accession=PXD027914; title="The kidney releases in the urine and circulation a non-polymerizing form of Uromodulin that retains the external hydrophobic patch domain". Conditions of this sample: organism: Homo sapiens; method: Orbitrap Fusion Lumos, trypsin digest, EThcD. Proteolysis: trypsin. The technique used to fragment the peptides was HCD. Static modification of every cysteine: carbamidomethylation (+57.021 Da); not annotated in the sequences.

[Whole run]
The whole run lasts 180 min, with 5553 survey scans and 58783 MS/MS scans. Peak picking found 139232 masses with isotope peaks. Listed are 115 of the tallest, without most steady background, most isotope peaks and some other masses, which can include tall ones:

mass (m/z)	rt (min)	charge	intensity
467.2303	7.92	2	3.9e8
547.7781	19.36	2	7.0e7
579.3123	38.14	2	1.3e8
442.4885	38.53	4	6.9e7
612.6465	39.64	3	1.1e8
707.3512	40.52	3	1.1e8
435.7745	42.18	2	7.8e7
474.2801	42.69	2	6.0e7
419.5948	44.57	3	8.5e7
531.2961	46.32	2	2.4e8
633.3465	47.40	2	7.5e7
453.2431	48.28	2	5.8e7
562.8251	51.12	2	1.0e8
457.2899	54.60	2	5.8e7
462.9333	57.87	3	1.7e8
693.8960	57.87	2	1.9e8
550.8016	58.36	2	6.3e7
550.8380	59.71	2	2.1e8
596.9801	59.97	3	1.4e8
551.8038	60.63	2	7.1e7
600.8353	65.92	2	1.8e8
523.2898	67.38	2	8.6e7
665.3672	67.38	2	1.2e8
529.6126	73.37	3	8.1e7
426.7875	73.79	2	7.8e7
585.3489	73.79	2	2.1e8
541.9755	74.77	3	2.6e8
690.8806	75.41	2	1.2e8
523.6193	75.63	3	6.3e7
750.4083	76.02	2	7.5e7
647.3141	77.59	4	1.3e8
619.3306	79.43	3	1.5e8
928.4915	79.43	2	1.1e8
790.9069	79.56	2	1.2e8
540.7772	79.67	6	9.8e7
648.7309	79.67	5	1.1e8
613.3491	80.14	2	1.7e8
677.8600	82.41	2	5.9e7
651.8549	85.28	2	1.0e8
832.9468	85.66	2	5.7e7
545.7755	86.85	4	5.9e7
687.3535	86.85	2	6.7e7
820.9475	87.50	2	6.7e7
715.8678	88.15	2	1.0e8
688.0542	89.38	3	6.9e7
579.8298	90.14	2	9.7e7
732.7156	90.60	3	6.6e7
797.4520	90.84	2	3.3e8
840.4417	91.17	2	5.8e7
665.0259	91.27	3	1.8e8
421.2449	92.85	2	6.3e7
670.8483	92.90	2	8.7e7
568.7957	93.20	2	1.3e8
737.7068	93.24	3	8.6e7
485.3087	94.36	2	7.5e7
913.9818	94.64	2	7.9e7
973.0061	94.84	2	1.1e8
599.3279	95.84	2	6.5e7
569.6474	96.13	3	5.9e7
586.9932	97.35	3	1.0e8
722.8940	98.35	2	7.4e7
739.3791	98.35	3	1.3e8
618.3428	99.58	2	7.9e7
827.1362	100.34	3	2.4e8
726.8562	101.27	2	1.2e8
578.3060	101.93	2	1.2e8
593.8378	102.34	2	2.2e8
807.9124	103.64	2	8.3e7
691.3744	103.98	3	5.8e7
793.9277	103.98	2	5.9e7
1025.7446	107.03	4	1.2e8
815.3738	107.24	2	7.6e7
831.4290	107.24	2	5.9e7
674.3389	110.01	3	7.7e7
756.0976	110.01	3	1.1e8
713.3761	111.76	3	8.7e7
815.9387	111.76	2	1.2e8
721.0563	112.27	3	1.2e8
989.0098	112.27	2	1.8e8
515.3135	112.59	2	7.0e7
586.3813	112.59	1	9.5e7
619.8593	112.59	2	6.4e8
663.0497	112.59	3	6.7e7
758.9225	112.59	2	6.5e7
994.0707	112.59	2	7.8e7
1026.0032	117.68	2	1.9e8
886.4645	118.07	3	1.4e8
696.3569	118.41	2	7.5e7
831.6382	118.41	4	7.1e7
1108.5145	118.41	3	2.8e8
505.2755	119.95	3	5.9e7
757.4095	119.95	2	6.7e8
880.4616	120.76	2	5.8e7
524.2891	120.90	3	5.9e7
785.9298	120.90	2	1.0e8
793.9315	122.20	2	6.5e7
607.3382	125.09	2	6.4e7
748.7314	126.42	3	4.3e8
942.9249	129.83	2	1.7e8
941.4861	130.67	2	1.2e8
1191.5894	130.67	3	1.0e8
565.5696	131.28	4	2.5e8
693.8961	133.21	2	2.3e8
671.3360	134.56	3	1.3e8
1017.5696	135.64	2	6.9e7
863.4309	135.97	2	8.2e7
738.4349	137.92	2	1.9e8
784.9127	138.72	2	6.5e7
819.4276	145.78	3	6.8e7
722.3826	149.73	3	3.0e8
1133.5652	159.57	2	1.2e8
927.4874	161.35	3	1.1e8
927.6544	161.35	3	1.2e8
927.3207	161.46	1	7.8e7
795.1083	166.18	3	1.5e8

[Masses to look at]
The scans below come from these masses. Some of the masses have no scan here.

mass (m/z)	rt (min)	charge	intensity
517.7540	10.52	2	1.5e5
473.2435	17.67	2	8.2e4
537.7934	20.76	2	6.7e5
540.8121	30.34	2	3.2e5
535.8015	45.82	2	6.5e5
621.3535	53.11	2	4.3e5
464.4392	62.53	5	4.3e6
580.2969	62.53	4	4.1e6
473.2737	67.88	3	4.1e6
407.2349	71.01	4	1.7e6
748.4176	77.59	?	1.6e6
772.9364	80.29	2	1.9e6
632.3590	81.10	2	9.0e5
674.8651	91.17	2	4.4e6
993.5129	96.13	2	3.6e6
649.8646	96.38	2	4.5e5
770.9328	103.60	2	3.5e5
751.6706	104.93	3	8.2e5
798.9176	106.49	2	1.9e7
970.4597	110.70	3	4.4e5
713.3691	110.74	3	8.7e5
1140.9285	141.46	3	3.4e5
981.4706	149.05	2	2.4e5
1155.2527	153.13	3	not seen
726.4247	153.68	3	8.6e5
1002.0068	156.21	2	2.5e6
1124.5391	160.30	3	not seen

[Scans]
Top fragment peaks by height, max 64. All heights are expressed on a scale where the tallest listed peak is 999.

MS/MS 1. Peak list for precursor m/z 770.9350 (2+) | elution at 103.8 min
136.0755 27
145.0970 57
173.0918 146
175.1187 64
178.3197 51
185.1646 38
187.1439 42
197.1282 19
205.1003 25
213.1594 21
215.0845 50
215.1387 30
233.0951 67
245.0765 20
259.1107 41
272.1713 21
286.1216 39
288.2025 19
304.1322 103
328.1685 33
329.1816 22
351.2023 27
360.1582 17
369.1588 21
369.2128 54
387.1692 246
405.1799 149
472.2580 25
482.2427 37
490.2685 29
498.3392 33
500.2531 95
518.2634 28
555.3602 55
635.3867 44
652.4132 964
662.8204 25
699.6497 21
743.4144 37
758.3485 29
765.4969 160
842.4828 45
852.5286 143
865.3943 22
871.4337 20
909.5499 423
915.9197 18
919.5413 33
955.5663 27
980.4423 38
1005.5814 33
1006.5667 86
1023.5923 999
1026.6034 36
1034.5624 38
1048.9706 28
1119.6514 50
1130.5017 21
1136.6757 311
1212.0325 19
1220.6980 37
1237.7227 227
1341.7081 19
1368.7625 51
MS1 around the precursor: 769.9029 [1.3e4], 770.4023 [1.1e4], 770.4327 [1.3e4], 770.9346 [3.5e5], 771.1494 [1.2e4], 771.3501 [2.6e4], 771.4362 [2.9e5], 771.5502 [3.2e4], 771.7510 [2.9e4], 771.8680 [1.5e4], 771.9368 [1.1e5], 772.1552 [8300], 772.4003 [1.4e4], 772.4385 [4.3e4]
Peptide candidates:
1. TAMTINGSLPGPLLR - 80%
2. TAMTINGSLPGPILR - 10%
The I/L forms fit the peaks equally well.
Matched peaks for the first candidate:
m/z 175.1187: y1+
m/z 288.2025: y2+
m/z 498.3392: y4+
m/z 555.3602: y5+
m/z 652.4132: y6+
m/z 765.4969: y7+
m/z 852.5286: y8+
m/z 909.5499: y9+
m/z 1023.5923: y10+
m/z 1136.6757: y11+
m/z 1237.7227: y12+
m/z 1368.7625: y13+
m/z 173.0918: b2+
m/z 304.1322: b3+
m/z 405.1799: b4+
m/z 518.2634: b5+
m/z 635.3867: y6-NH3+
m/z 1005.5814: y10-H2O+
m/z 1006.5667: y10-NH3+
m/z 1119.6514: y11-NH3+
m/z 1220.6980: y12-NH3+
m/z 286.1216: b3-H2O+
m/z 387.1692: b4-H2O+
m/z 500.2531: b5-H2O+
m/z 758.3485: b8-H2O+
m/z 871.4337: b9-H2O+
m/z 145.0970: a2+
m/z 490.2685: a5+
m/z 187.1439: int. TI-CO
m/z 197.1282: int. TI-H2O
m/z 205.1003: int. MT-CO
m/z 215.0845: int. MT-H2O
m/z 215.1387: int. TI
m/z 233.0951: int. MT
m/z 329.1816: int. TIN

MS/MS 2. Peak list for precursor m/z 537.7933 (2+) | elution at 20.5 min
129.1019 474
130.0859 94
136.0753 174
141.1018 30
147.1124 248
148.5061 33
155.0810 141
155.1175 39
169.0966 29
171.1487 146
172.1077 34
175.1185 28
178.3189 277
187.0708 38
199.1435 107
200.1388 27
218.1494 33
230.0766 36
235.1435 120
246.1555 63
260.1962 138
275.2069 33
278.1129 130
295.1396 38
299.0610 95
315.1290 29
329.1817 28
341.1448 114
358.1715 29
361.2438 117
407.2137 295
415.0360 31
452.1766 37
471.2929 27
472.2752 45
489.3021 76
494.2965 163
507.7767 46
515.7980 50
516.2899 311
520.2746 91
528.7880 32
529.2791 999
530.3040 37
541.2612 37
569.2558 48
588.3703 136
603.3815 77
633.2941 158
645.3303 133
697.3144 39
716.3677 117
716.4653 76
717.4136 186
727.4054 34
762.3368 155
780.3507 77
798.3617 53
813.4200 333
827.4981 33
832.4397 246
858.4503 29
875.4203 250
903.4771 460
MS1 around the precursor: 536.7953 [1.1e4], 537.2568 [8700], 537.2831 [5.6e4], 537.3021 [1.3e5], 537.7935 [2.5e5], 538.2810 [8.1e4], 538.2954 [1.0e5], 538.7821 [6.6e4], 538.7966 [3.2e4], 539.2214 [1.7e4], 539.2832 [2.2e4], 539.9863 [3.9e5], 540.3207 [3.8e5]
Peptide candidates: unknown

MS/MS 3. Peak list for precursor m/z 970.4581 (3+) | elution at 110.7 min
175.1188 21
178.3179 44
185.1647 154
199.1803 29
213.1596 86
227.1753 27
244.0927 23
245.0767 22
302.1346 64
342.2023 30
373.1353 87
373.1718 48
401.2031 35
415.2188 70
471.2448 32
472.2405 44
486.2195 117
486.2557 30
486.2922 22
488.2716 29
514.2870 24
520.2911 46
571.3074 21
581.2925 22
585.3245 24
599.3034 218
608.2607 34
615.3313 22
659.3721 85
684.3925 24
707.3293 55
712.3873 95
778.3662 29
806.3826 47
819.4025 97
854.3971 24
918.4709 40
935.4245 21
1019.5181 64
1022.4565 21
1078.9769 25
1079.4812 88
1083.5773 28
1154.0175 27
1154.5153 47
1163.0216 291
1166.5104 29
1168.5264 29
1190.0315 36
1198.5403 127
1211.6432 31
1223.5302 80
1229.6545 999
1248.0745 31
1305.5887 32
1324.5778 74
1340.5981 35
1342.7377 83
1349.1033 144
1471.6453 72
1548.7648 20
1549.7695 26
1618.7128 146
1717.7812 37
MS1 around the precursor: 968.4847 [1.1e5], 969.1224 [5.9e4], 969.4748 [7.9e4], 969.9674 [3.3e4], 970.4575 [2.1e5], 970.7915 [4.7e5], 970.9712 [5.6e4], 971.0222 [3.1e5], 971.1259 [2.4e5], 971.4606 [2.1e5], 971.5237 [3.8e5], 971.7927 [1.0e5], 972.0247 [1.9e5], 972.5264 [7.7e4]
Peptide candidates:
1. VISDVAPAGMNHVFFTGSGSEGNDTMLR - 99%
Matched peaks:
m/z 175.1188: y1+
m/z 520.2911: y4+
m/z 806.3826: y7+
m/z 935.4245: y8+
m/z 1022.4565: y9+
m/z 1079.4812: y10+
m/z 1166.5104: y11+
m/z 1223.5302: y12+
m/z 1324.5778: y13+
m/z 1471.6453: y14+
m/z 1618.7128: y15+
m/z 1717.7812: y16+
m/z 1078.9769: y20++
m/z 1163.0216: y22++
m/z 1198.5403: y23++
m/z 1248.0745: y24++
m/z 1305.5887: y25++
m/z 1349.1033: y26++
m/z 213.1596: b2+
m/z 415.2188: b4+
m/z 514.2870: b5+
m/z 585.3245: b6+
m/z 1154.0175: y22-H2O++
m/z 1154.5153: y22-NH3++
m/z 1190.0315: y23-NH3++
m/z 1340.5981: y26-NH3++
m/z 185.1647: a2+
m/z 486.2922: a5+
m/z 302.1346: int. SDV
m/z 373.1718: int. SDVA
m/z 608.2607: int. PAGMNH
Further peaks fit a co-eluting peptide: IIDEQIPLTVCPLSNTK (2+, m/z 971.02): b2+ 227.1753, b3+ 342.2023, b4+ 471.2448, b5+ 599.3034, y6+ 659.3721, b6+ 712.3873, y7+ 819.4025, y8+ 918.4709, y9+ 1019.5181, y11+ 1229.6545, y12+ 1342.7377

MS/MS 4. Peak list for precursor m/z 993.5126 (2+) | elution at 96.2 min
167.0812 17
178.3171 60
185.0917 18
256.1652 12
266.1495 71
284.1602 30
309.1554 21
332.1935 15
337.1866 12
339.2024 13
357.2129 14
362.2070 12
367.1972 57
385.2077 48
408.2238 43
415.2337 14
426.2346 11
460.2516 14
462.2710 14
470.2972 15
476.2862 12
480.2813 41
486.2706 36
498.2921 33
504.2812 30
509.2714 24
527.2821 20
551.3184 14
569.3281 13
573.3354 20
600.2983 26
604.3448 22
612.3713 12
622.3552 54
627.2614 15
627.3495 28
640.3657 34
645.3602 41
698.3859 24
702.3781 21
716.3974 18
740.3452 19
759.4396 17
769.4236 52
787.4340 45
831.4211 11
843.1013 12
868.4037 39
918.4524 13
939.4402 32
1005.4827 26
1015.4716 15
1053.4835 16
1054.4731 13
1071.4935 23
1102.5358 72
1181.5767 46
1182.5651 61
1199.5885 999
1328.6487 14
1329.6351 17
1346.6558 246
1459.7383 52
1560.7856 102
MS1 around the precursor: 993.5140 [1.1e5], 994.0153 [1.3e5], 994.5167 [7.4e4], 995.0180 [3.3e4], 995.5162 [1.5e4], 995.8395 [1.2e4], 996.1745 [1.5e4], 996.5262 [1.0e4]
Peptide candidates: unidentified

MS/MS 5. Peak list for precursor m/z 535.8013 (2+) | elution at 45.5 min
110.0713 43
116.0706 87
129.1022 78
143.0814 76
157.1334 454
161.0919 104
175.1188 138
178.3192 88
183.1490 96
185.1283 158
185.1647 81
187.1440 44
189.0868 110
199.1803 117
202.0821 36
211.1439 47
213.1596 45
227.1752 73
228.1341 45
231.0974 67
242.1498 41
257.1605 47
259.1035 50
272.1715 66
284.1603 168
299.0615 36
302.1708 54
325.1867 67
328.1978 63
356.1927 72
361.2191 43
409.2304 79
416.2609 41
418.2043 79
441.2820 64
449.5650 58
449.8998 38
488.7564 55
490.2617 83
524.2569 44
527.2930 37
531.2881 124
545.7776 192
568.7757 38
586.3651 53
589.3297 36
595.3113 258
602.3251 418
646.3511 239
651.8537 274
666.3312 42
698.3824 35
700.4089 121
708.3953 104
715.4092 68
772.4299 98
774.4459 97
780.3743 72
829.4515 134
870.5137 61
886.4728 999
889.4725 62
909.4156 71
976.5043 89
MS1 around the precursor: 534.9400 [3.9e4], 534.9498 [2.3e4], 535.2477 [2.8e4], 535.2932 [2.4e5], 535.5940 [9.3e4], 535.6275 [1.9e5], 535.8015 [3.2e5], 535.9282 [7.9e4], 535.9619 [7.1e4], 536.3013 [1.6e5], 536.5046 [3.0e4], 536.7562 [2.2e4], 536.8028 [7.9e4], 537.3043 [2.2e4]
Peptide candidates:
1. ALGGGIAIQDR - 99%
Matched peaks:
m/z 175.1188: y1+
m/z 418.2043: y3+
m/z 531.2881: y4+
m/z 602.3251: y5+
m/z 715.4092: y6+
m/z 772.4299: y7+
m/z 829.4515: y8+
m/z 886.4728: y9+
m/z 185.1283: b2+
m/z 242.1498: b3+
m/z 356.1927: b5+
m/z 698.3824: y6-NH3+
m/z 157.1334: a2+
m/z 328.1978: a5+
m/z 527.2930: p-NH3++
m/z 228.1341: int. LGG

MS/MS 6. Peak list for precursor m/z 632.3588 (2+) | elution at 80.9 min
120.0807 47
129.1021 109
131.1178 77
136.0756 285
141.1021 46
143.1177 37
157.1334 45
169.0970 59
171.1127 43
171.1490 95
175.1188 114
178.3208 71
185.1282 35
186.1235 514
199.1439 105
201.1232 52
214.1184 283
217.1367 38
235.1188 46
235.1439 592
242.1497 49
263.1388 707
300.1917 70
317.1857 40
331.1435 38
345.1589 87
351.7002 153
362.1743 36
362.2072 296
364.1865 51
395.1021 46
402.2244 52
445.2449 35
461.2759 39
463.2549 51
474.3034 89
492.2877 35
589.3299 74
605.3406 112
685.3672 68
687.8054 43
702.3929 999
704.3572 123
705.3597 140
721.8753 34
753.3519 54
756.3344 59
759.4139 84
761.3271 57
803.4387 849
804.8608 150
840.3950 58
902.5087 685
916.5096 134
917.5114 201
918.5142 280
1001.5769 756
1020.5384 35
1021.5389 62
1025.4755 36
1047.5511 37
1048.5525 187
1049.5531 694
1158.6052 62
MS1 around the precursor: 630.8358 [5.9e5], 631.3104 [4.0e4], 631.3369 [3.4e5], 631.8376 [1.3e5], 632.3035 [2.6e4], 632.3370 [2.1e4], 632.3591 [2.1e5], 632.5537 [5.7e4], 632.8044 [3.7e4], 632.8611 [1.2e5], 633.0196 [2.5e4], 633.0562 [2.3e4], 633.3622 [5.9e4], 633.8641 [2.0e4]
Peptide candidates:
1. YVVVTPPYGIR - 99%
Matched peaks:
m/z 175.1188: y1+
m/z 605.3406: y5+
m/z 702.3929: y6+
m/z 351.7002: y6++
m/z 803.4387: y7+
m/z 402.2244: y7++
m/z 902.5087: y8+
m/z 1001.5769: y9+
m/z 263.1388: b2+
m/z 362.2072: b3+
m/z 461.2759: b4+
m/z 685.3672: y6-NH3+
m/z 492.2877: y9-H2O++
m/z 235.1439: a2+
m/z 143.1177: int. GI-CO
m/z 171.1127: int. GI
m/z 171.1490: int. VV-CO
m/z 199.1439: int. VV
m/z 201.1232: int. VT
m/z 300.1917: int. VVT
m/z 136.0756: imm. Y
Further peaks fit a co-eluting peptide: NVMLVDDSIVR (2+, m/z 630.84): b2+ 214.1184, b3+ 345.1589, y4+ 474.3034, y5+ 589.3299, y6+ 704.3572, y8+ 916.5096, y9+ 1047.5511

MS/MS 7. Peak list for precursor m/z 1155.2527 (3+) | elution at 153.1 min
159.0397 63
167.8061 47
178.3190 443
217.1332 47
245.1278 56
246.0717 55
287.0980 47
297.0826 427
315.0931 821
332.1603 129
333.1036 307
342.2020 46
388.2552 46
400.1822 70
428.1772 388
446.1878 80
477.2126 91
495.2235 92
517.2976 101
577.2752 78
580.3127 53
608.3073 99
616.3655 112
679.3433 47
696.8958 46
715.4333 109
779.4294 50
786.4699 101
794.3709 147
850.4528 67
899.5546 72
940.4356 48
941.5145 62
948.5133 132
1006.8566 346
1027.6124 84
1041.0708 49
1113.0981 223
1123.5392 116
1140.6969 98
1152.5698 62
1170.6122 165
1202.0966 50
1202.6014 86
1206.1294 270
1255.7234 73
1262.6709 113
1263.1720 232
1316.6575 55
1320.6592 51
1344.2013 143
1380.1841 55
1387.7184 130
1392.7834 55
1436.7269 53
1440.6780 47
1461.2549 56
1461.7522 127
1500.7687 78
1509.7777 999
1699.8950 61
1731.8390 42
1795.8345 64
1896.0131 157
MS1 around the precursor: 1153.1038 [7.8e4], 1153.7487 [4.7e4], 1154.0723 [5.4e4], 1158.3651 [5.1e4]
Peptide candidates:
1. (+43.01)-DSSIPFSYIADGSGKPVGYSHDIQLAVVEQLK - 85%
Matched peaks:
m/z 388.2552: y3+
m/z 517.2976: y4+
m/z 616.3655: y5+
m/z 715.4333: y6+
m/z 786.4699: y7+
m/z 899.5546: y8+
m/z 1027.6124: y9+
m/z 1140.6969: y10+
m/z 1255.7234: y11+
m/z 1392.7834: y12+
m/z 696.8958: y12++
m/z 1699.8950: y15+
m/z 850.4528: y15++
m/z 1896.0131: y17+
m/z 948.5133: y17++
m/z 1041.0708: y19++
m/z 1113.0981: y21++
m/z 1170.6122: y22++
m/z 1206.1294: y23++
m/z 1262.6709: y24++
m/z 1344.2013: y25++
m/z 1387.7184: y26++
m/z 1461.2549: y27++
m/z 1509.7777: y28++
m/z 159.0397: b1+
m/z 246.0717: b2+
m/z 333.1036: b3+
m/z 446.1878: b4+
m/z 1500.7687: y28-H2O++
m/z 315.0931: b3-H2O+
m/z 428.1772: b4-H2O+
m/z 217.1332: int. PF-CO
m/z 245.1278: int. PF
m/z 332.1603: int. PFS
m/z 495.2235: int. PFSY
m/z 608.3073: int. PFSYI
m/z 679.3433: int. PFSYIA
m/z 1263.1720: y24++ iso1
m/z 1461.7522: y27++ iso1

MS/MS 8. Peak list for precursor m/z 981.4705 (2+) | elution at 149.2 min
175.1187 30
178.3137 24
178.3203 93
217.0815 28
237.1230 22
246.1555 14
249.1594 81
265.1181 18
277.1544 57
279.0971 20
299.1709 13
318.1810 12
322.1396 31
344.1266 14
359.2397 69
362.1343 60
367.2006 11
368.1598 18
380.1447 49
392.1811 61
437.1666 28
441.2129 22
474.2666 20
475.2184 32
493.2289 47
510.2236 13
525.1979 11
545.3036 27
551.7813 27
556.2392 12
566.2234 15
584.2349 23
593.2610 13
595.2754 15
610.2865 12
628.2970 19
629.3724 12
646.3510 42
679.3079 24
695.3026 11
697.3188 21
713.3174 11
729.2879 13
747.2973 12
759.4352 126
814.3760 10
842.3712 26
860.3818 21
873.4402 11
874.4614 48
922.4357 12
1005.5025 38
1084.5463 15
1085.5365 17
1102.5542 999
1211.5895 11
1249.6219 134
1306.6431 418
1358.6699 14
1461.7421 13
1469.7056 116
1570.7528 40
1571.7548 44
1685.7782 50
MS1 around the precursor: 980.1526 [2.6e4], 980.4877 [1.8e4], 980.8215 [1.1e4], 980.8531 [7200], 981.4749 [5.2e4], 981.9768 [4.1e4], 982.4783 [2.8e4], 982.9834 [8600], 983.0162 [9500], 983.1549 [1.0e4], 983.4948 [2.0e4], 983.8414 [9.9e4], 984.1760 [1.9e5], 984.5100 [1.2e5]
Peptide candidates:
1. LYDTYGFPMDLTADIAR - 99%
Matched peaks:
m/z 175.1187: y1+
m/z 246.1555: y2+
m/z 359.2397: y3+
m/z 474.2666: y4+
m/z 545.3036: y5+
m/z 646.3510: y6+
m/z 759.4352: y7+
m/z 874.4614: y8+
m/z 1005.5025: y9+
m/z 1102.5542: y10+
m/z 551.7813: y10++
m/z 1249.6219: y11+
m/z 1306.6431: y12+
m/z 1469.7056: y13+
m/z 1570.7528: y14+
m/z 1685.7782: y15+
m/z 277.1544: b2+
m/z 392.1811: b3+
m/z 493.2289: b4+
m/z 713.3174: b6+
m/z 860.3818: b7+
m/z 1084.5463: y10-H2O+
m/z 1085.5365: y10-NH3+
m/z 475.2184: b4-H2O+
m/z 695.3026: b6-H2O+
m/z 842.3712: b7-H2O+
m/z 249.1594: a2+
m/z 217.0815: int. DT
m/z 237.1230: int. TY-CO
m/z 265.1181: int. TY
m/z 279.0971: int. YD
m/z 322.1396: int. TYG
m/z 344.1266: int. PMD
m/z 362.1343: int. YDT-H2O
m/z 368.1598: int. YGF
m/z 380.1447: int. YDT
m/z 437.1666: int. DTYG
m/z 1571.7548: y14+ iso1

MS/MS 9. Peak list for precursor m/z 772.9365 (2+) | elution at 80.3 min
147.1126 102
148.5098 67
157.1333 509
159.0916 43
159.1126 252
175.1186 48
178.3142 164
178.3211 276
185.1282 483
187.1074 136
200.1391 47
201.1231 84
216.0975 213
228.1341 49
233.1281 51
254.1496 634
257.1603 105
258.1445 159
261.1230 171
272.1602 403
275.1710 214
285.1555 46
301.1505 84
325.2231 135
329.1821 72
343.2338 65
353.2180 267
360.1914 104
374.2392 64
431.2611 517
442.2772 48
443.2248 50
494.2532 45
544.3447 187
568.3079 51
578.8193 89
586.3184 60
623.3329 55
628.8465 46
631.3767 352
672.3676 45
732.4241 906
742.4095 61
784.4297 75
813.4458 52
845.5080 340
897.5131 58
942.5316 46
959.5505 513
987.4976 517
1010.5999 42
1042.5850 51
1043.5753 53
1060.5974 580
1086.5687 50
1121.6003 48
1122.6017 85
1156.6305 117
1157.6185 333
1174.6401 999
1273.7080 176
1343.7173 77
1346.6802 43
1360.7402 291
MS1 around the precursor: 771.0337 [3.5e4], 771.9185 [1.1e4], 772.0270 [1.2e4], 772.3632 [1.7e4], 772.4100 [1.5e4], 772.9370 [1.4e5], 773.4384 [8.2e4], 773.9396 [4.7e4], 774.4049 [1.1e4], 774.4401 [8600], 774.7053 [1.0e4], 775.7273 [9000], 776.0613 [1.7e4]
Peptide candidates:
1. ALSVNTNITSLGVQK - 99%
Matched peaks:
m/z 147.1126: y1+
m/z 275.1710: y2+
m/z 374.2392: y3+
m/z 431.2611: y4+
m/z 544.3447: y5+
m/z 631.3767: y6+
m/z 732.4241: y7+
m/z 845.5080: y8+
m/z 959.5505: y9+
m/z 1060.5974: y10+
m/z 1174.6401: y11+
m/z 1273.7080: y12+
m/z 1360.7402: y13+
m/z 185.1282: b2+
m/z 272.1602: b3+
m/z 586.3184: b6+
m/z 813.4458: b8+
m/z 257.1603: y2-H2O+
m/z 258.1445: y2-NH3+
m/z 942.5316: y9-NH3+
m/z 1042.5850: y10-H2O+
m/z 1043.5753: y10-NH3+
m/z 1156.6305: y11-H2O+
m/z 1157.6185: y11-NH3+
m/z 578.8193: y11-H2O++
m/z 628.8465: y12-NH3++
m/z 1343.7173: y13-NH3+
m/z 672.3676: y13-NH3++
m/z 254.1496: b3-H2O+
m/z 353.2180: b4-H2O+
m/z 568.3079: b6-H2O+
m/z 157.1333: a2+
m/z 159.1126: int. SV-CO
m/z 187.1074: int. SV
m/z 200.1391: int. NI-CO
m/z 201.1231: int. LS
m/z 216.0975: int. NT
m/z 228.1341: int. NI
m/z 285.1555: int. GVQ
m/z 301.1505: int. SVN
m/z 329.1821: int. TNI
m/z 443.2248: int. NTNI

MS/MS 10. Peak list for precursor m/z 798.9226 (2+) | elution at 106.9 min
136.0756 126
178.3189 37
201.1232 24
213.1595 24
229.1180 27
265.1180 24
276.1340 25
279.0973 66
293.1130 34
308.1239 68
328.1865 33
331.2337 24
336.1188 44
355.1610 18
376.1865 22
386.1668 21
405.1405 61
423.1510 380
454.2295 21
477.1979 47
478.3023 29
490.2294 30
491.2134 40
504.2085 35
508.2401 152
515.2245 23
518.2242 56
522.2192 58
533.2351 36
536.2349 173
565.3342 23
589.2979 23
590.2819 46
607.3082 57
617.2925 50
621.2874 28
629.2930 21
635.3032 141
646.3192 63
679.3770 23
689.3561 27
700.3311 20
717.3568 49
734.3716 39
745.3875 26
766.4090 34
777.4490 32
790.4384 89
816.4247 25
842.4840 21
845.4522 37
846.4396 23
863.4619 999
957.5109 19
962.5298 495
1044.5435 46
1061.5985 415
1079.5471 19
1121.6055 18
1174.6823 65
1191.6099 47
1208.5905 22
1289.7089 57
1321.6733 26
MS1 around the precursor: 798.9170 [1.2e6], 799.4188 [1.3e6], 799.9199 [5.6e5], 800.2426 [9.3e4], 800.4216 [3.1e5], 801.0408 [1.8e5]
Peptide candidates:
1. SGYDIVVPSNSFLAK - 90%
Matched peaks:
m/z 331.2337: y3+
m/z 478.3023: y4+
m/z 565.3342: y5+
m/z 679.3770: y6+
m/z 766.4090: y7+
m/z 863.4619: y8+
m/z 962.5298: y9+
m/z 1061.5985: y10+
m/z 1174.6823: y11+
m/z 1289.7089: y12+
m/z 308.1239: b3+
m/z 423.1510: b4+
m/z 536.2349: b5+
m/z 635.3032: b6+
m/z 734.3716: b7+
m/z 201.1232: y2-NH3+
m/z 845.4522: y8-H2O+
m/z 846.4396: y8-NH3+
m/z 405.1405: b4-H2O+
m/z 518.2242: b5-H2O+
m/z 617.2925: b6-H2O+
m/z 508.2401: a5+
m/z 607.3082: a6+
m/z 213.1595: int. IV
m/z 229.1180: int. DI
m/z 279.0973: int. YD
m/z 328.1865: int. DIV
m/z 336.1188: int. GYD
m/z 386.1668: int. PSNS
m/z 533.2351: int. PSNSF
m/z 646.3192: int. PSNSFL
m/z 136.0756: imm. Y

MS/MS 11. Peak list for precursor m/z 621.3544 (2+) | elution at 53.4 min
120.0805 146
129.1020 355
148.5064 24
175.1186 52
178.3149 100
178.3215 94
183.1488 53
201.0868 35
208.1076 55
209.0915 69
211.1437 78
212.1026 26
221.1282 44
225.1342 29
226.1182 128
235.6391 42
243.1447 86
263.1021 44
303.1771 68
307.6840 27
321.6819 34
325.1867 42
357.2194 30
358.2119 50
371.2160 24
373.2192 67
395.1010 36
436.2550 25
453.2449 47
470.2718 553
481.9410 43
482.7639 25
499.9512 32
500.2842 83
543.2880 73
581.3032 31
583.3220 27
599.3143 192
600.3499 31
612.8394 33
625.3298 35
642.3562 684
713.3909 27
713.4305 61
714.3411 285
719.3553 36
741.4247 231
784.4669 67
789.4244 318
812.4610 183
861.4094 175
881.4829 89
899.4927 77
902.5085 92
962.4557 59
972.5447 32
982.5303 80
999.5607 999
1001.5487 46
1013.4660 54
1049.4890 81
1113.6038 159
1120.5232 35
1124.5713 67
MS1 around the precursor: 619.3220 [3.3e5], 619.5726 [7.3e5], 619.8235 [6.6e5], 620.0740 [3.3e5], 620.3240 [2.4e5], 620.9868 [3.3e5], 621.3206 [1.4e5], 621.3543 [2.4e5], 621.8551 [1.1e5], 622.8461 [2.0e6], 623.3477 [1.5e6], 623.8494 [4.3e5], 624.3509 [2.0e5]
Peptide candidates:
1. KNPLFPLEQR - 99%
Matched peaks:
m/z 175.1186: y1+
m/z 303.1771: y2+
m/z 642.3562: y5+
m/z 321.6819: y5++
m/z 789.4244: y6+
m/z 902.5085: y7+
m/z 999.5607: y8+
m/z 500.2842: y8++
m/z 1113.6038: y9+
m/z 243.1447: b2+
m/z 600.3499: b5+
m/z 470.2718: b8++
m/z 625.3298: y5-NH3+
m/z 982.5303: y8-NH3+
m/z 225.1342: b2-H2O+
m/z 226.1182: b2-NH3+
m/z 436.2550: b4-NH3+
m/z 583.3220: b5-NH3+
m/z 612.8394: p-NH3++
m/z 183.1488: int. PL-CO
m/z 211.1437: int. PL
m/z 212.1026: int. NP
m/z 325.1867: int. NPL
m/z 358.2119: int. PLF
m/z 120.0805: imm. F

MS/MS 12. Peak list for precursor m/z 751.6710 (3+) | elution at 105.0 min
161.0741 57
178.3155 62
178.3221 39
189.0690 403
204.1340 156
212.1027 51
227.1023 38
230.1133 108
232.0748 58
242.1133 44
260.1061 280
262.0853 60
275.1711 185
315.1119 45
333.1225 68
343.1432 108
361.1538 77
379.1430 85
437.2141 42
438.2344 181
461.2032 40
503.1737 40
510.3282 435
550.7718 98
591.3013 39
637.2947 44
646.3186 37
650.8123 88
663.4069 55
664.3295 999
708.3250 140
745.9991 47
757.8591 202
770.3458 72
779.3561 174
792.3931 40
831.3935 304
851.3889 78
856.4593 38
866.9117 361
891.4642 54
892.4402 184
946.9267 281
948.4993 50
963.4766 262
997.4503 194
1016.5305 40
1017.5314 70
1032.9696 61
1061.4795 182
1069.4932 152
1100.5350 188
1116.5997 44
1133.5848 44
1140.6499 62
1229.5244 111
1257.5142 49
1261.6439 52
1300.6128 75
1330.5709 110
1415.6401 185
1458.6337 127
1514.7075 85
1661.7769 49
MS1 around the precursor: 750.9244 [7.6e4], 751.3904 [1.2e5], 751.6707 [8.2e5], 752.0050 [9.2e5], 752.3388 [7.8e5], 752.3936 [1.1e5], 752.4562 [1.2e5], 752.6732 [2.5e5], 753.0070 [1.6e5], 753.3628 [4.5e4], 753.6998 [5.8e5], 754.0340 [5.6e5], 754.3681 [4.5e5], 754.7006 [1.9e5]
Peptide candidates:
1. MGATCAFVDAEHALDPEYAGK - 99%
Matched peaks:
m/z 204.1340: y2+
m/z 275.1711: y3+
m/z 438.2344: y4+
m/z 664.3295: y6+
m/z 779.3561: y7+
m/z 892.4402: y8+
m/z 963.4766: y9+
m/z 1100.5350: y10+
m/z 550.7718: y10++
m/z 1300.6128: y12+
m/z 650.8123: y12++
m/z 1415.6401: y13+
m/z 708.3250: y13++
m/z 1514.7075: y14+
m/z 757.8591: y14++
m/z 1661.7769: y15+
m/z 831.3935: y15++
m/z 866.9117: y16++
m/z 946.9267: y17++
m/z 997.4503: y18++
m/z 1032.9696: y19++
m/z 1061.4795: y20++
m/z 189.0690: b2+
m/z 260.1061: b3+
m/z 361.1538: b4+
m/z 646.3186: y6-H2O+
m/z 343.1432: b4-H2O+
m/z 503.1737: b5-H2O+
m/z 161.0741: a2+
m/z 745.9991: p-NH3+++
m/z 212.1027: int. GAT-H2O
m/z 227.1023: int. PE
m/z 230.1133: int. GAT
m/z 232.0748: int. CA
m/z 262.0853: int. TC
m/z 315.1119: int. ATC-H2O
m/z 333.1225: int. ATC
m/z 379.1430: int. CAF
m/z 437.2141: int. HALD
m/z 461.2032: int. PEYA

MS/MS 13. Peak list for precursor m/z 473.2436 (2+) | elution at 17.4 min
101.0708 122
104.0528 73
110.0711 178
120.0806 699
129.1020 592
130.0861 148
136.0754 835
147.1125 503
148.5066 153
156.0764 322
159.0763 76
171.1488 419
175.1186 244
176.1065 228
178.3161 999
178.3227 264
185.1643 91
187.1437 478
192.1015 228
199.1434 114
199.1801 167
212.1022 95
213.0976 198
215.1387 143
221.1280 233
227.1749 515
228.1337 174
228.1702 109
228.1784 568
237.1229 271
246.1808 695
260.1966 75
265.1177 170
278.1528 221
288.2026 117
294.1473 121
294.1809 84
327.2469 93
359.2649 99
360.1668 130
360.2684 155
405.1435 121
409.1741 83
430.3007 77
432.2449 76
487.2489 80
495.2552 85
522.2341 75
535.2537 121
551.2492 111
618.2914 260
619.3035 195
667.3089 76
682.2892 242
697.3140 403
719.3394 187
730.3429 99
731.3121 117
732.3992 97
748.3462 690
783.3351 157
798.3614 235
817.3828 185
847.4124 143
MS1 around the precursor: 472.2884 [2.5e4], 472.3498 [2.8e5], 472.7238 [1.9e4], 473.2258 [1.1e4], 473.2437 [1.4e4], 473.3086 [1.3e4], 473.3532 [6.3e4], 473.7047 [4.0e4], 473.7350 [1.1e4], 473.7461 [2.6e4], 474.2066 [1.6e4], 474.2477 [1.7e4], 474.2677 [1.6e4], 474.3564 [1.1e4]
Peptide candidates:
1. KSEAGLFGH - 90%
Matched peaks:
m/z 156.0764: y1+
m/z 213.0976: y2+
m/z 360.1668: y3+
m/z 730.3429: y7+
m/z 817.3828: y8+
m/z 237.1229: b5++
m/z 110.0711: imm. H
m/z 120.0806: imm. F

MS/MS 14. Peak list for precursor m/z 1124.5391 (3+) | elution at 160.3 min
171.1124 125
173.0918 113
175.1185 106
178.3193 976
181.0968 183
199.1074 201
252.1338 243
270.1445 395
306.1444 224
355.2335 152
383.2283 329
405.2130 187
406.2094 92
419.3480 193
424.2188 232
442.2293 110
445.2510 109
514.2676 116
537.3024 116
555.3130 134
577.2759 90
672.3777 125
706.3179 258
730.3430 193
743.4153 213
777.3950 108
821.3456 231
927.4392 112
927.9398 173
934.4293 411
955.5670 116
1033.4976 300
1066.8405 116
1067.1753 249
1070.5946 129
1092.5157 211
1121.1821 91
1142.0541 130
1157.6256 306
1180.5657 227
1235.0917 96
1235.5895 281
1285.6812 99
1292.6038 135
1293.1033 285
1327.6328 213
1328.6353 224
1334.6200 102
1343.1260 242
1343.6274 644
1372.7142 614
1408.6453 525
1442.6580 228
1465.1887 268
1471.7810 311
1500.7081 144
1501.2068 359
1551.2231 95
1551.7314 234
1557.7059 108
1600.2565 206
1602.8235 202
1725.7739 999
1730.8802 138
Peptide candidates: unknown

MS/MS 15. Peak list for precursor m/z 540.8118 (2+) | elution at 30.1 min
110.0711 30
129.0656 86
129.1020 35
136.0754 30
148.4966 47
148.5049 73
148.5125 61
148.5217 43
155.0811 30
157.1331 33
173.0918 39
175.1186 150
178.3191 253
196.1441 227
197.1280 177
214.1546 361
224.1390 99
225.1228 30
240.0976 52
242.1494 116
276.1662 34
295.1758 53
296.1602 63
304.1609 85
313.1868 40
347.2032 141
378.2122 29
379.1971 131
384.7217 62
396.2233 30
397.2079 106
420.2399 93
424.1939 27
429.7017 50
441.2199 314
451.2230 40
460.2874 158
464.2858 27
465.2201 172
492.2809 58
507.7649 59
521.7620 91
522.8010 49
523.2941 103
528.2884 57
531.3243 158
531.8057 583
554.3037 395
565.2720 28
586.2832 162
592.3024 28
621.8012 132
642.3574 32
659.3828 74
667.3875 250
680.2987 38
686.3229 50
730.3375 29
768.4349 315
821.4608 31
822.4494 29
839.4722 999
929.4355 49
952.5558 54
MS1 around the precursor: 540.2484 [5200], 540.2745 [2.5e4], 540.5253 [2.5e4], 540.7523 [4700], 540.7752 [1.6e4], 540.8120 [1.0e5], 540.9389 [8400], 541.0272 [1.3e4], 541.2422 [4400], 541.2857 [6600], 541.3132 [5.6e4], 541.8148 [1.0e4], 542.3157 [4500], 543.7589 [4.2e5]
Peptide candidates:
1. QIATLLHER - 99%
Matched peaks:
m/z 175.1186: y1+
m/z 304.1609: y2+
m/z 441.2199: y3+
m/z 554.3037: y4+
m/z 667.3875: y5+
m/z 768.4349: y6+
m/z 384.7217: y6++
m/z 839.4722: y7+
m/z 420.2399: y7++
m/z 952.5558: y8+
m/z 242.1494: b2+
m/z 313.1868: b3+
m/z 424.1939: y3-NH3+
m/z 821.4608: y7-H2O+
m/z 822.4494: y7-NH3+
m/z 224.1390: b2-H2O+
m/z 225.1228: b2-NH3+
m/z 295.1758: b3-H2O+
m/z 296.1602: b3-NH3+
m/z 396.2233: b4-H2O+
m/z 397.2079: b4-NH3+
m/z 214.1546: a2+
m/z 531.8057: p-H2O++
m/z 155.0811: int. AT-H2O
m/z 173.0918: int. AT
m/z 110.0711: imm. H

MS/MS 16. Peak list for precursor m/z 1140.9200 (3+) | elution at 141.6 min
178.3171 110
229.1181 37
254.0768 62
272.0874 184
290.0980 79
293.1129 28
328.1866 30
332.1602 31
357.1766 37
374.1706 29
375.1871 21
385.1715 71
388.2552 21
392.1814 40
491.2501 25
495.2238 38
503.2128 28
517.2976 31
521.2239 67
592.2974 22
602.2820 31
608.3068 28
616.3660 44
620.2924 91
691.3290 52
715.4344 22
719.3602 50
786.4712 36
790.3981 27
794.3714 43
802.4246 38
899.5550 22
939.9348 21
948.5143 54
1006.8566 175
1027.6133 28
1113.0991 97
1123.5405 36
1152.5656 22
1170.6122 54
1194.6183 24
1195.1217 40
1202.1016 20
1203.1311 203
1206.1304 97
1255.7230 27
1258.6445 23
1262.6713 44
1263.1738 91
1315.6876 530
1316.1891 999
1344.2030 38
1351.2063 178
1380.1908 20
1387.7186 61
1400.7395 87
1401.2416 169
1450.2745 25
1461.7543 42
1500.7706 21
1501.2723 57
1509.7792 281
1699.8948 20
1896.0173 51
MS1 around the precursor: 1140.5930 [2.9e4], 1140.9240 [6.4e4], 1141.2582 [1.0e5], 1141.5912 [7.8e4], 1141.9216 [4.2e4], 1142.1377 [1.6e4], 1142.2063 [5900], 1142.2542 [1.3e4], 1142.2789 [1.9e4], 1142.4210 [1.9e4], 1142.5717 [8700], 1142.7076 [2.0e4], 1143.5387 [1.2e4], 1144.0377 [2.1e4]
Relative to scan 7, the neutral mass is about 43.00 Da lighter. Shared peaks include scan 7's y17++, y21++, y22++, y23++, y24++, y25++, y26++ and y28++. Shifted by that mass: that scan's b3+ to 290.0980.
Peptide candidates:
1. DSSIPFSYIADGSGKPVGYSHDIQLAVVEQLK - 99%
Matched peaks:
m/z 388.2552: y3+
m/z 517.2976: y4+
m/z 616.3660: y5+
m/z 715.4344: y6+
m/z 786.4712: y7+
m/z 899.5550: y8+
m/z 1027.6133: y9+
m/z 1255.7230: y11+
m/z 1699.8948: y15+
m/z 1896.0173: y17+
m/z 948.5143: y17++
m/z 1113.0991: y21++
m/z 1170.6122: y22++
m/z 1206.1304: y23++
m/z 1262.6713: y24++
m/z 1344.2030: y25++
m/z 1387.7186: y26++
m/z 1509.7792: y28++
m/z 290.0980: b3+
m/z 1500.7706: y28-H2O++
m/z 1501.2723: y28-NH3++
m/z 272.0874: b3-H2O+
m/z 385.1715: b4-H2O+
m/z 328.1866: int. VVE
m/z 332.1602: int. PFS
m/z 357.1766: int. DIQ
m/z 495.2238: int. PFSY
m/z 608.3068: int. PFSYI
m/z 1263.1738: y24++ iso1

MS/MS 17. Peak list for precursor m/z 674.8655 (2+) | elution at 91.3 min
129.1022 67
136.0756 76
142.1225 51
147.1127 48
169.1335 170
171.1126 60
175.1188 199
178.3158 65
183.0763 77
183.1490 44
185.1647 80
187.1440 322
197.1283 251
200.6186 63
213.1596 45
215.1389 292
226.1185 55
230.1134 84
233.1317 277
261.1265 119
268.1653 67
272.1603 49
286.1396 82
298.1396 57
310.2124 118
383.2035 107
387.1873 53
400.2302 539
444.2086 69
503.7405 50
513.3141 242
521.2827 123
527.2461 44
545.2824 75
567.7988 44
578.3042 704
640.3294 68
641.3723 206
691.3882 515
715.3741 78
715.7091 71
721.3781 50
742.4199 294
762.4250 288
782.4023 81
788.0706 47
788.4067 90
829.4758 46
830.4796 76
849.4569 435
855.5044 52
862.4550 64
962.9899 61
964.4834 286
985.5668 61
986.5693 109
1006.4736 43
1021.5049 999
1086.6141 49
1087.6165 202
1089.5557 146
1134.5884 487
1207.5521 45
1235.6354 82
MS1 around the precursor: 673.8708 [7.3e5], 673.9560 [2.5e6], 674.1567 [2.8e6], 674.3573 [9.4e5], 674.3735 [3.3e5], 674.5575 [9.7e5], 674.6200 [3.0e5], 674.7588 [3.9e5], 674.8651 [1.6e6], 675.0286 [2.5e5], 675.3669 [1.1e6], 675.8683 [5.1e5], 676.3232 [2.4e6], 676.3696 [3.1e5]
Peptide candidates:
1. LTLGDSALGGAAFR - 99%
Matched peaks:
m/z 175.1188: y1+
m/z 521.2827: y5+
m/z 578.3042: y6+
m/z 691.3882: y7+
m/z 762.4250: y8+
m/z 849.4569: y9+
m/z 964.4834: y10+
m/z 1021.5049: y11+
m/z 1134.5884: y12+
m/z 567.7988: y12++
m/z 1235.6354: y13+
m/z 215.1389: b2+
m/z 197.1283: b2-H2O+
m/z 310.2124: b3-H2O+
m/z 640.3294: b7-H2O+
m/z 187.1440: a2+
m/z 171.1126: int. LG
m/z 272.1603: int. TLG
m/z 286.1396: int. LGD
m/z 387.1873: int. TLGD

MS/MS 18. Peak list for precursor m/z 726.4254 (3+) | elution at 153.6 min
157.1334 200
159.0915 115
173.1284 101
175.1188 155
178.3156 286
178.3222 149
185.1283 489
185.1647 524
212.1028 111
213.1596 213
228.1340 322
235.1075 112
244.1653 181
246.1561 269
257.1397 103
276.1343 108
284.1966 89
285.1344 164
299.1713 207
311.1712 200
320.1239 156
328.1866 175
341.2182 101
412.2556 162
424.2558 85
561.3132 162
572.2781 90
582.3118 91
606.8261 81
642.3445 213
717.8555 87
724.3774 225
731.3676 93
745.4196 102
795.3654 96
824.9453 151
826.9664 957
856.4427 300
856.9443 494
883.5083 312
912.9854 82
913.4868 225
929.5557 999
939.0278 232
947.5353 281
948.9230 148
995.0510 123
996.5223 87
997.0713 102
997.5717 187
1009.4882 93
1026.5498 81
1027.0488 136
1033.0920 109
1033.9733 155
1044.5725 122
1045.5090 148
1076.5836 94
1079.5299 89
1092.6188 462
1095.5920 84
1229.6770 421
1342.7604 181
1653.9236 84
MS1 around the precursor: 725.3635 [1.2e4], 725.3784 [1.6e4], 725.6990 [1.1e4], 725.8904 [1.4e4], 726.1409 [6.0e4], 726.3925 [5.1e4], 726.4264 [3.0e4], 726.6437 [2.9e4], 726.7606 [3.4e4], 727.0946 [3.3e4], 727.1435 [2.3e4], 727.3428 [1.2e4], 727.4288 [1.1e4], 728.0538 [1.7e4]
Peptide candidates:
1. IAVQLPNVLHYPVAVFGALR - 90%
Matched peaks:
m/z 175.1188: y1+
m/z 929.5557: y9+
m/z 1092.6188: y10+
m/z 1229.6770: y11+
m/z 1342.7604: y12+
m/z 826.9664: y15++
m/z 883.5083: y16++
m/z 947.5353: y17++
m/z 997.0713: y18++
m/z 185.1283: b2+
m/z 284.1966: b3+
m/z 412.2556: b4+
m/z 606.8261: y11-NH3++
m/z 939.0278: y17-NH3++
m/z 157.1334: a2+
m/z 276.1343: int. FGA
m/z 299.1713: int. AVQ
m/z 311.1712: int. PNV
m/z 341.2182: int. VQL
m/z 424.2558: int. LPNV
m/z 561.3132: int. PNVLH
m/z 724.3774: int. PNVLHY
m/z 997.5717: y18++ iso1
Further peaks fit a co-eluting peptide: IVDFGAFVNILPGKDGLVHISM(+15.99)LSDAR (4+, m/z 725.89): b2+ 213.1596, y2+ 246.1561, b3+ 328.1866, y7+ 795.3654, y9+ 1045.5090, b10+ 1076.5836

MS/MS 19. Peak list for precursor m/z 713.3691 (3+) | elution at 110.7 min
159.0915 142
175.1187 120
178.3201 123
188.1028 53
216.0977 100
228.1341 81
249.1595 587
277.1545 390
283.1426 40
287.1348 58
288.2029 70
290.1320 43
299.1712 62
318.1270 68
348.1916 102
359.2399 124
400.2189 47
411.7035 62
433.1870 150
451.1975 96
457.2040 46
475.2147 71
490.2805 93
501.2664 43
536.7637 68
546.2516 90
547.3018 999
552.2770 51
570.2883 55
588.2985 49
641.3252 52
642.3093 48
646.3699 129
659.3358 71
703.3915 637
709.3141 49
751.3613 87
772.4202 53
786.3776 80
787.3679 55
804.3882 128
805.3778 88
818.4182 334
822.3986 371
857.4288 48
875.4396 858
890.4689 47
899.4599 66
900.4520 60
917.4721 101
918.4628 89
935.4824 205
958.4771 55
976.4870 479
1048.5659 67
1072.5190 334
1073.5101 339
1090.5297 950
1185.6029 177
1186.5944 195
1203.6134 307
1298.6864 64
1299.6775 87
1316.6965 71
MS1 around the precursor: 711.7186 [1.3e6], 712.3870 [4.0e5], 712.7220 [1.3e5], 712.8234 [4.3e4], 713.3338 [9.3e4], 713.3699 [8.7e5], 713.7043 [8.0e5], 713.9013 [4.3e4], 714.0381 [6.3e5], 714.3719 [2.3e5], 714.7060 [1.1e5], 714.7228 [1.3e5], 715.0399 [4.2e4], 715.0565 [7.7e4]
Peptide candidates:
1. IYASTTNALINTGDGVGMALR - 99%
Matched peaks:
m/z 175.1187: y1+
m/z 288.2029: y2+
m/z 359.2399: y3+
m/z 490.2805: y4+
m/z 547.3018: y5+
m/z 646.3699: y6+
m/z 703.3915: y7+
m/z 818.4182: y8+
m/z 875.4396: y9+
m/z 976.4870: y10+
m/z 1090.5297: y11+
m/z 1203.6134: y12+
m/z 1316.6965: y13+
m/z 277.1545: b2+
m/z 348.1916: b3+
m/z 751.3613: b7+
m/z 822.3986: b8+
m/z 935.4824: b9+
m/z 1048.5659: b10+
m/z 857.4288: y9-H2O+
m/z 958.4771: y10-H2O+
m/z 1072.5190: y11-H2O+
m/z 1073.5101: y11-NH3+
m/z 536.7637: y11-H2O++
m/z 1185.6029: y12-H2O+
m/z 1186.5944: y12-NH3+
m/z 1298.6864: y13-H2O+
m/z 1299.6775: y13-NH3+
m/z 804.3882: b8-H2O+
m/z 805.3778: b8-NH3+
m/z 917.4721: b9-H2O+
m/z 918.4628: b9-NH3+
m/z 249.1595: a2+
m/z 188.1028: int. TN-CO
m/z 216.0977: int. TN
m/z 228.1341: int. IN
m/z 287.1348: int. TNA
m/z 290.1320: int. STT
m/z 299.1712: int. NAL
m/z 400.2189: int. TNAL

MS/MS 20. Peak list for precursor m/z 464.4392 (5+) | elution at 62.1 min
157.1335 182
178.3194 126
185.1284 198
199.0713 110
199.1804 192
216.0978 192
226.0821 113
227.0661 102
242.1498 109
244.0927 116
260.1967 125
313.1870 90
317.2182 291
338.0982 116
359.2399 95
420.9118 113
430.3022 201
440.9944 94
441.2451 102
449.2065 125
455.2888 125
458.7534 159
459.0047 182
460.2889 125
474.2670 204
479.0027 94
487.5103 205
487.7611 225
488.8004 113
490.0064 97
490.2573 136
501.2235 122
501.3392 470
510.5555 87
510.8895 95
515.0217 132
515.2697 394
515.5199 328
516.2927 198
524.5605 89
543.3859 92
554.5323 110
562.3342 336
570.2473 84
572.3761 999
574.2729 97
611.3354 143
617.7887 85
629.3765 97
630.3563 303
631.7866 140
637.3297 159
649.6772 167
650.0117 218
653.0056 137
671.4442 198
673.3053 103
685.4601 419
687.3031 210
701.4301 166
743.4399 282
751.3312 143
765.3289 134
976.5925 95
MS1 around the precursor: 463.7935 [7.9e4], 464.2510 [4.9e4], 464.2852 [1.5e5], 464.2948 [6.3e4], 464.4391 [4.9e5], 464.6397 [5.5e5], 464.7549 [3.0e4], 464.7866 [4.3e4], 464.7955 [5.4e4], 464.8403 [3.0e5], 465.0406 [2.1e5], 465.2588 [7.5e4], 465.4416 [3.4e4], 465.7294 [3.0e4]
Peptide candidates:
1. NEQDAGRDTAHFGPHLAALGLK - 99%
Matched peaks:
m/z 260.1967: y2+
m/z 317.2182: y3+
m/z 430.3022: y4+
m/z 501.3392: y5+
m/z 572.3761: y6+
m/z 685.4601: y7+
m/z 460.2889: y9++
m/z 976.5925: y10+
m/z 488.8004: y10++
m/z 562.3342: y11++
m/z 420.9118: y12+++
m/z 611.3354: y18+++
m/z 649.6772: y19+++
m/z 244.0927: b2+
m/z 226.0821: b2-H2O+
m/z 227.0661: b2-NH3+
m/z 216.0978: a2+
m/z 242.1498: int. ALG
m/z 313.1870: int. AALG
m/z 650.0117: y19+++ iso1

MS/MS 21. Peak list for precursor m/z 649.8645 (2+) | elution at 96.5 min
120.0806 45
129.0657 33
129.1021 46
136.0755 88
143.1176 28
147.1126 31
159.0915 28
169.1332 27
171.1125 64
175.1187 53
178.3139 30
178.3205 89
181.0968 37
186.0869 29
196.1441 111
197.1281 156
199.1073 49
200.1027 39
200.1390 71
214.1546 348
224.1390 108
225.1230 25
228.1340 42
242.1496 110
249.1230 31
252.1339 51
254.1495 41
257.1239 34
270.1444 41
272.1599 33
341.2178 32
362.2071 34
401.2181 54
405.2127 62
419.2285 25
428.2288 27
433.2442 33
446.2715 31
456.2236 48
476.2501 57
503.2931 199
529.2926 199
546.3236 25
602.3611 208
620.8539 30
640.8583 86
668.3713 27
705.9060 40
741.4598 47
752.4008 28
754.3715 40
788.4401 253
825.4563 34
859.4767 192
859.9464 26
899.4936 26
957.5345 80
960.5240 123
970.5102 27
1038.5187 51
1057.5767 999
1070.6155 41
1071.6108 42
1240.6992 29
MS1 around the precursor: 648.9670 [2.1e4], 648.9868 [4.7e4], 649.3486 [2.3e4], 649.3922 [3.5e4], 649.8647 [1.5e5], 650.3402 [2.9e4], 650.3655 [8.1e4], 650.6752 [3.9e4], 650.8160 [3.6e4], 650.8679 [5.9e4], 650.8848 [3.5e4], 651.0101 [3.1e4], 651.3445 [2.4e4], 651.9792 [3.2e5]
Peptide candidates:
1. QLPTAWVGSLAR - 99%
Matched peaks:
m/z 175.1187: y1+
m/z 446.2715: y4+
m/z 503.2931: y5+
m/z 602.3611: y6+
m/z 788.4401: y7+
m/z 859.4767: y8+
m/z 960.5240: y9+
m/z 1057.5767: y10+
m/z 529.2926: y10++
m/z 242.1496: b2+
m/z 224.1390: b2-H2O+
m/z 225.1230: b2-NH3+
m/z 214.1546: a2+
m/z 640.8583: p-H2O++
m/z 171.1125: int. PT-CO
m/z 181.0968: int. PT-H2O
m/z 199.1073: int. PT
m/z 252.1339: int. PTA-H2O
m/z 254.1495: int. SLA-H2O
m/z 270.1444: int. PTA
m/z 272.1599: int. SLA
m/z 456.2236: int. PTAW
m/z 159.0915: imm. W

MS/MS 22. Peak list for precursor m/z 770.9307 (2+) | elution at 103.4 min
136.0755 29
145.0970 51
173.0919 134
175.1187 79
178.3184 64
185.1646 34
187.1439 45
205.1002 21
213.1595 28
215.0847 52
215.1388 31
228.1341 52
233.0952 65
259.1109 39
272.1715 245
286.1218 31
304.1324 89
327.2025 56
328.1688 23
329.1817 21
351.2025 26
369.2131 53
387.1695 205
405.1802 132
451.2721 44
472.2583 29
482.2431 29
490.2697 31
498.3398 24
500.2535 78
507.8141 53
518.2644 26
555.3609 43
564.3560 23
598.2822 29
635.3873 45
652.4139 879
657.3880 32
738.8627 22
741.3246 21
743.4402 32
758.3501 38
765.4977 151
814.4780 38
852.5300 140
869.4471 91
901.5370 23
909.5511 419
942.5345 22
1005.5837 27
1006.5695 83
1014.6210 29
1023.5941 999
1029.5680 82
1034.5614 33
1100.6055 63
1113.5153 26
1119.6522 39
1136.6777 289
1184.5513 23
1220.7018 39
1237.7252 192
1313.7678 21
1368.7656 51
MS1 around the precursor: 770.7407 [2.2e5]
Peptide candidates:
1. TAMTINGSLPGPLLR - 90%
2. TAMTINGSLPGPILR - 10%
The I/L forms fit the peaks equally well.
Matched peaks for the first candidate:
m/z 175.1187: y1+
m/z 498.3398: y4+
m/z 555.3609: y5+
m/z 652.4139: y6+
m/z 765.4977: y7+
m/z 852.5300: y8+
m/z 909.5511: y9+
m/z 1023.5941: y10+
m/z 1136.6777: y11+
m/z 1237.7252: y12+
m/z 1368.7656: y13+
m/z 173.0919: b2+
m/z 304.1324: b3+
m/z 405.1802: b4+
m/z 518.2644: b5+
m/z 635.3873: y6-NH3+
m/z 1005.5837: y10-H2O+
m/z 1006.5695: y10-NH3+
m/z 1119.6522: y11-NH3+
m/z 1220.7018: y12-NH3+
m/z 286.1218: b3-H2O+
m/z 387.1695: b4-H2O+
m/z 500.2535: b5-H2O+
m/z 758.3501: b8-H2O+
m/z 145.0970: a2+
m/z 490.2697: a5+
m/z 187.1439: int. TI-CO
m/z 205.1002: int. MT-CO
m/z 215.0847: int. MT-H2O
m/z 215.1388: int. TI
m/z 228.1341: int. IN
m/z 233.0952: int. MT
m/z 329.1817: int. TIN

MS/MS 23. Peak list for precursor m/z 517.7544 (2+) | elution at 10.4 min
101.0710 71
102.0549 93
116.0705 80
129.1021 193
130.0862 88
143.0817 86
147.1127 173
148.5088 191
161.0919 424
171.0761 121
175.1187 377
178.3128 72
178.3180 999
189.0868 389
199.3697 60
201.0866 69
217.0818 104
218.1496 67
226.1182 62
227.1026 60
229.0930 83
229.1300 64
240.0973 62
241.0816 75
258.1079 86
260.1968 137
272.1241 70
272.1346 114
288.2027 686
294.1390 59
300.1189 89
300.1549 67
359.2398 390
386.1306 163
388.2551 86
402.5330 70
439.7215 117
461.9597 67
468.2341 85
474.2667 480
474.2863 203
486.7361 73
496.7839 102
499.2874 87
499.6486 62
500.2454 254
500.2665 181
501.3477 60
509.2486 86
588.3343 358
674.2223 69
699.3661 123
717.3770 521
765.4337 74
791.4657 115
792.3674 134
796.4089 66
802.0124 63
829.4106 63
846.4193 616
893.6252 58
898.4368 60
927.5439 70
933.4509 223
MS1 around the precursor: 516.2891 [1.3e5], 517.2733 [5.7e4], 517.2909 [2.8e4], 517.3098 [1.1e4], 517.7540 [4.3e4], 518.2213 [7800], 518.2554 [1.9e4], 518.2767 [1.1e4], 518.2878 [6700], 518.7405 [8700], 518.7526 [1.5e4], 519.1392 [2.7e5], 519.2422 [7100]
Peptide candidates:
1. TSEEAEQLK - 99%
Matched peaks:
m/z 147.1127: y1+
m/z 260.1968: y2+
m/z 388.2551: y3+
m/z 588.3343: y5+
m/z 717.3770: y6+
m/z 846.4193: y7+
m/z 933.4509: y8+
m/z 189.0868: b2+
m/z 129.1021: y1-H2O+
m/z 130.0862: y1-NH3+
m/z 499.2874: y4-H2O+
m/z 500.2665: y4-NH3+
m/z 699.3661: y6-H2O+
m/z 171.0761: b2-H2O+
m/z 300.1189: b3-H2O+
m/z 161.0919: a2+
m/z 101.0710: imm. Q
m/z 102.0549: imm. E

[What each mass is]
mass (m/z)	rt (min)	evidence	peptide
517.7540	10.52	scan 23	TSEEAEQLK
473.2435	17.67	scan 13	KSEAGLFGH
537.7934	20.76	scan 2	no label
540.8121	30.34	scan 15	QIATLLHER
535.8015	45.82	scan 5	ALGGGIAIQDR
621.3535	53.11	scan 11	KNPLFPLEQR
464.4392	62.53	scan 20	NEQDAGRDTAHFGPHLAALGLK
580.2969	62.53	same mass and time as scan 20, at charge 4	NEQDAGRDTAHFGPHLAALGLK
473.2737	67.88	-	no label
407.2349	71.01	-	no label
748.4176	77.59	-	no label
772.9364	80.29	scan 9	ALSVNTNITSLGVQK
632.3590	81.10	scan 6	YVVVTPPYGIR
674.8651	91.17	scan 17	LTLGDSALGGAAFR
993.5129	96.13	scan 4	no label
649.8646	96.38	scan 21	QLPTAWVGSLAR
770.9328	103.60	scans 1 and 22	TAMTINGSLPGPLLR
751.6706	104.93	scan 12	MGATCAFVDAEHALDPEYAGK
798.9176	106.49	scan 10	SGYDIVVPSNSFLAK
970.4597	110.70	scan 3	VISDVAPAGMNHVFFTGSGSEGNDTMLR
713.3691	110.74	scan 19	IYASTTNALINTGDGVGMALR
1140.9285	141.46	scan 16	DSSIPFSYIADGSGKPVGYSHDIQLAVVEQLK
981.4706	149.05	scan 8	LYDTYGFPMDLTADIAR
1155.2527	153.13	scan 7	(+43.01)-DSSIPFSYIADGSGKPVGYSHDIQLAVVEQLK
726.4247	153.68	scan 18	IAVQLPNVLHYPVAVFGALR
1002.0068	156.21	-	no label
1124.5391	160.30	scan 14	no label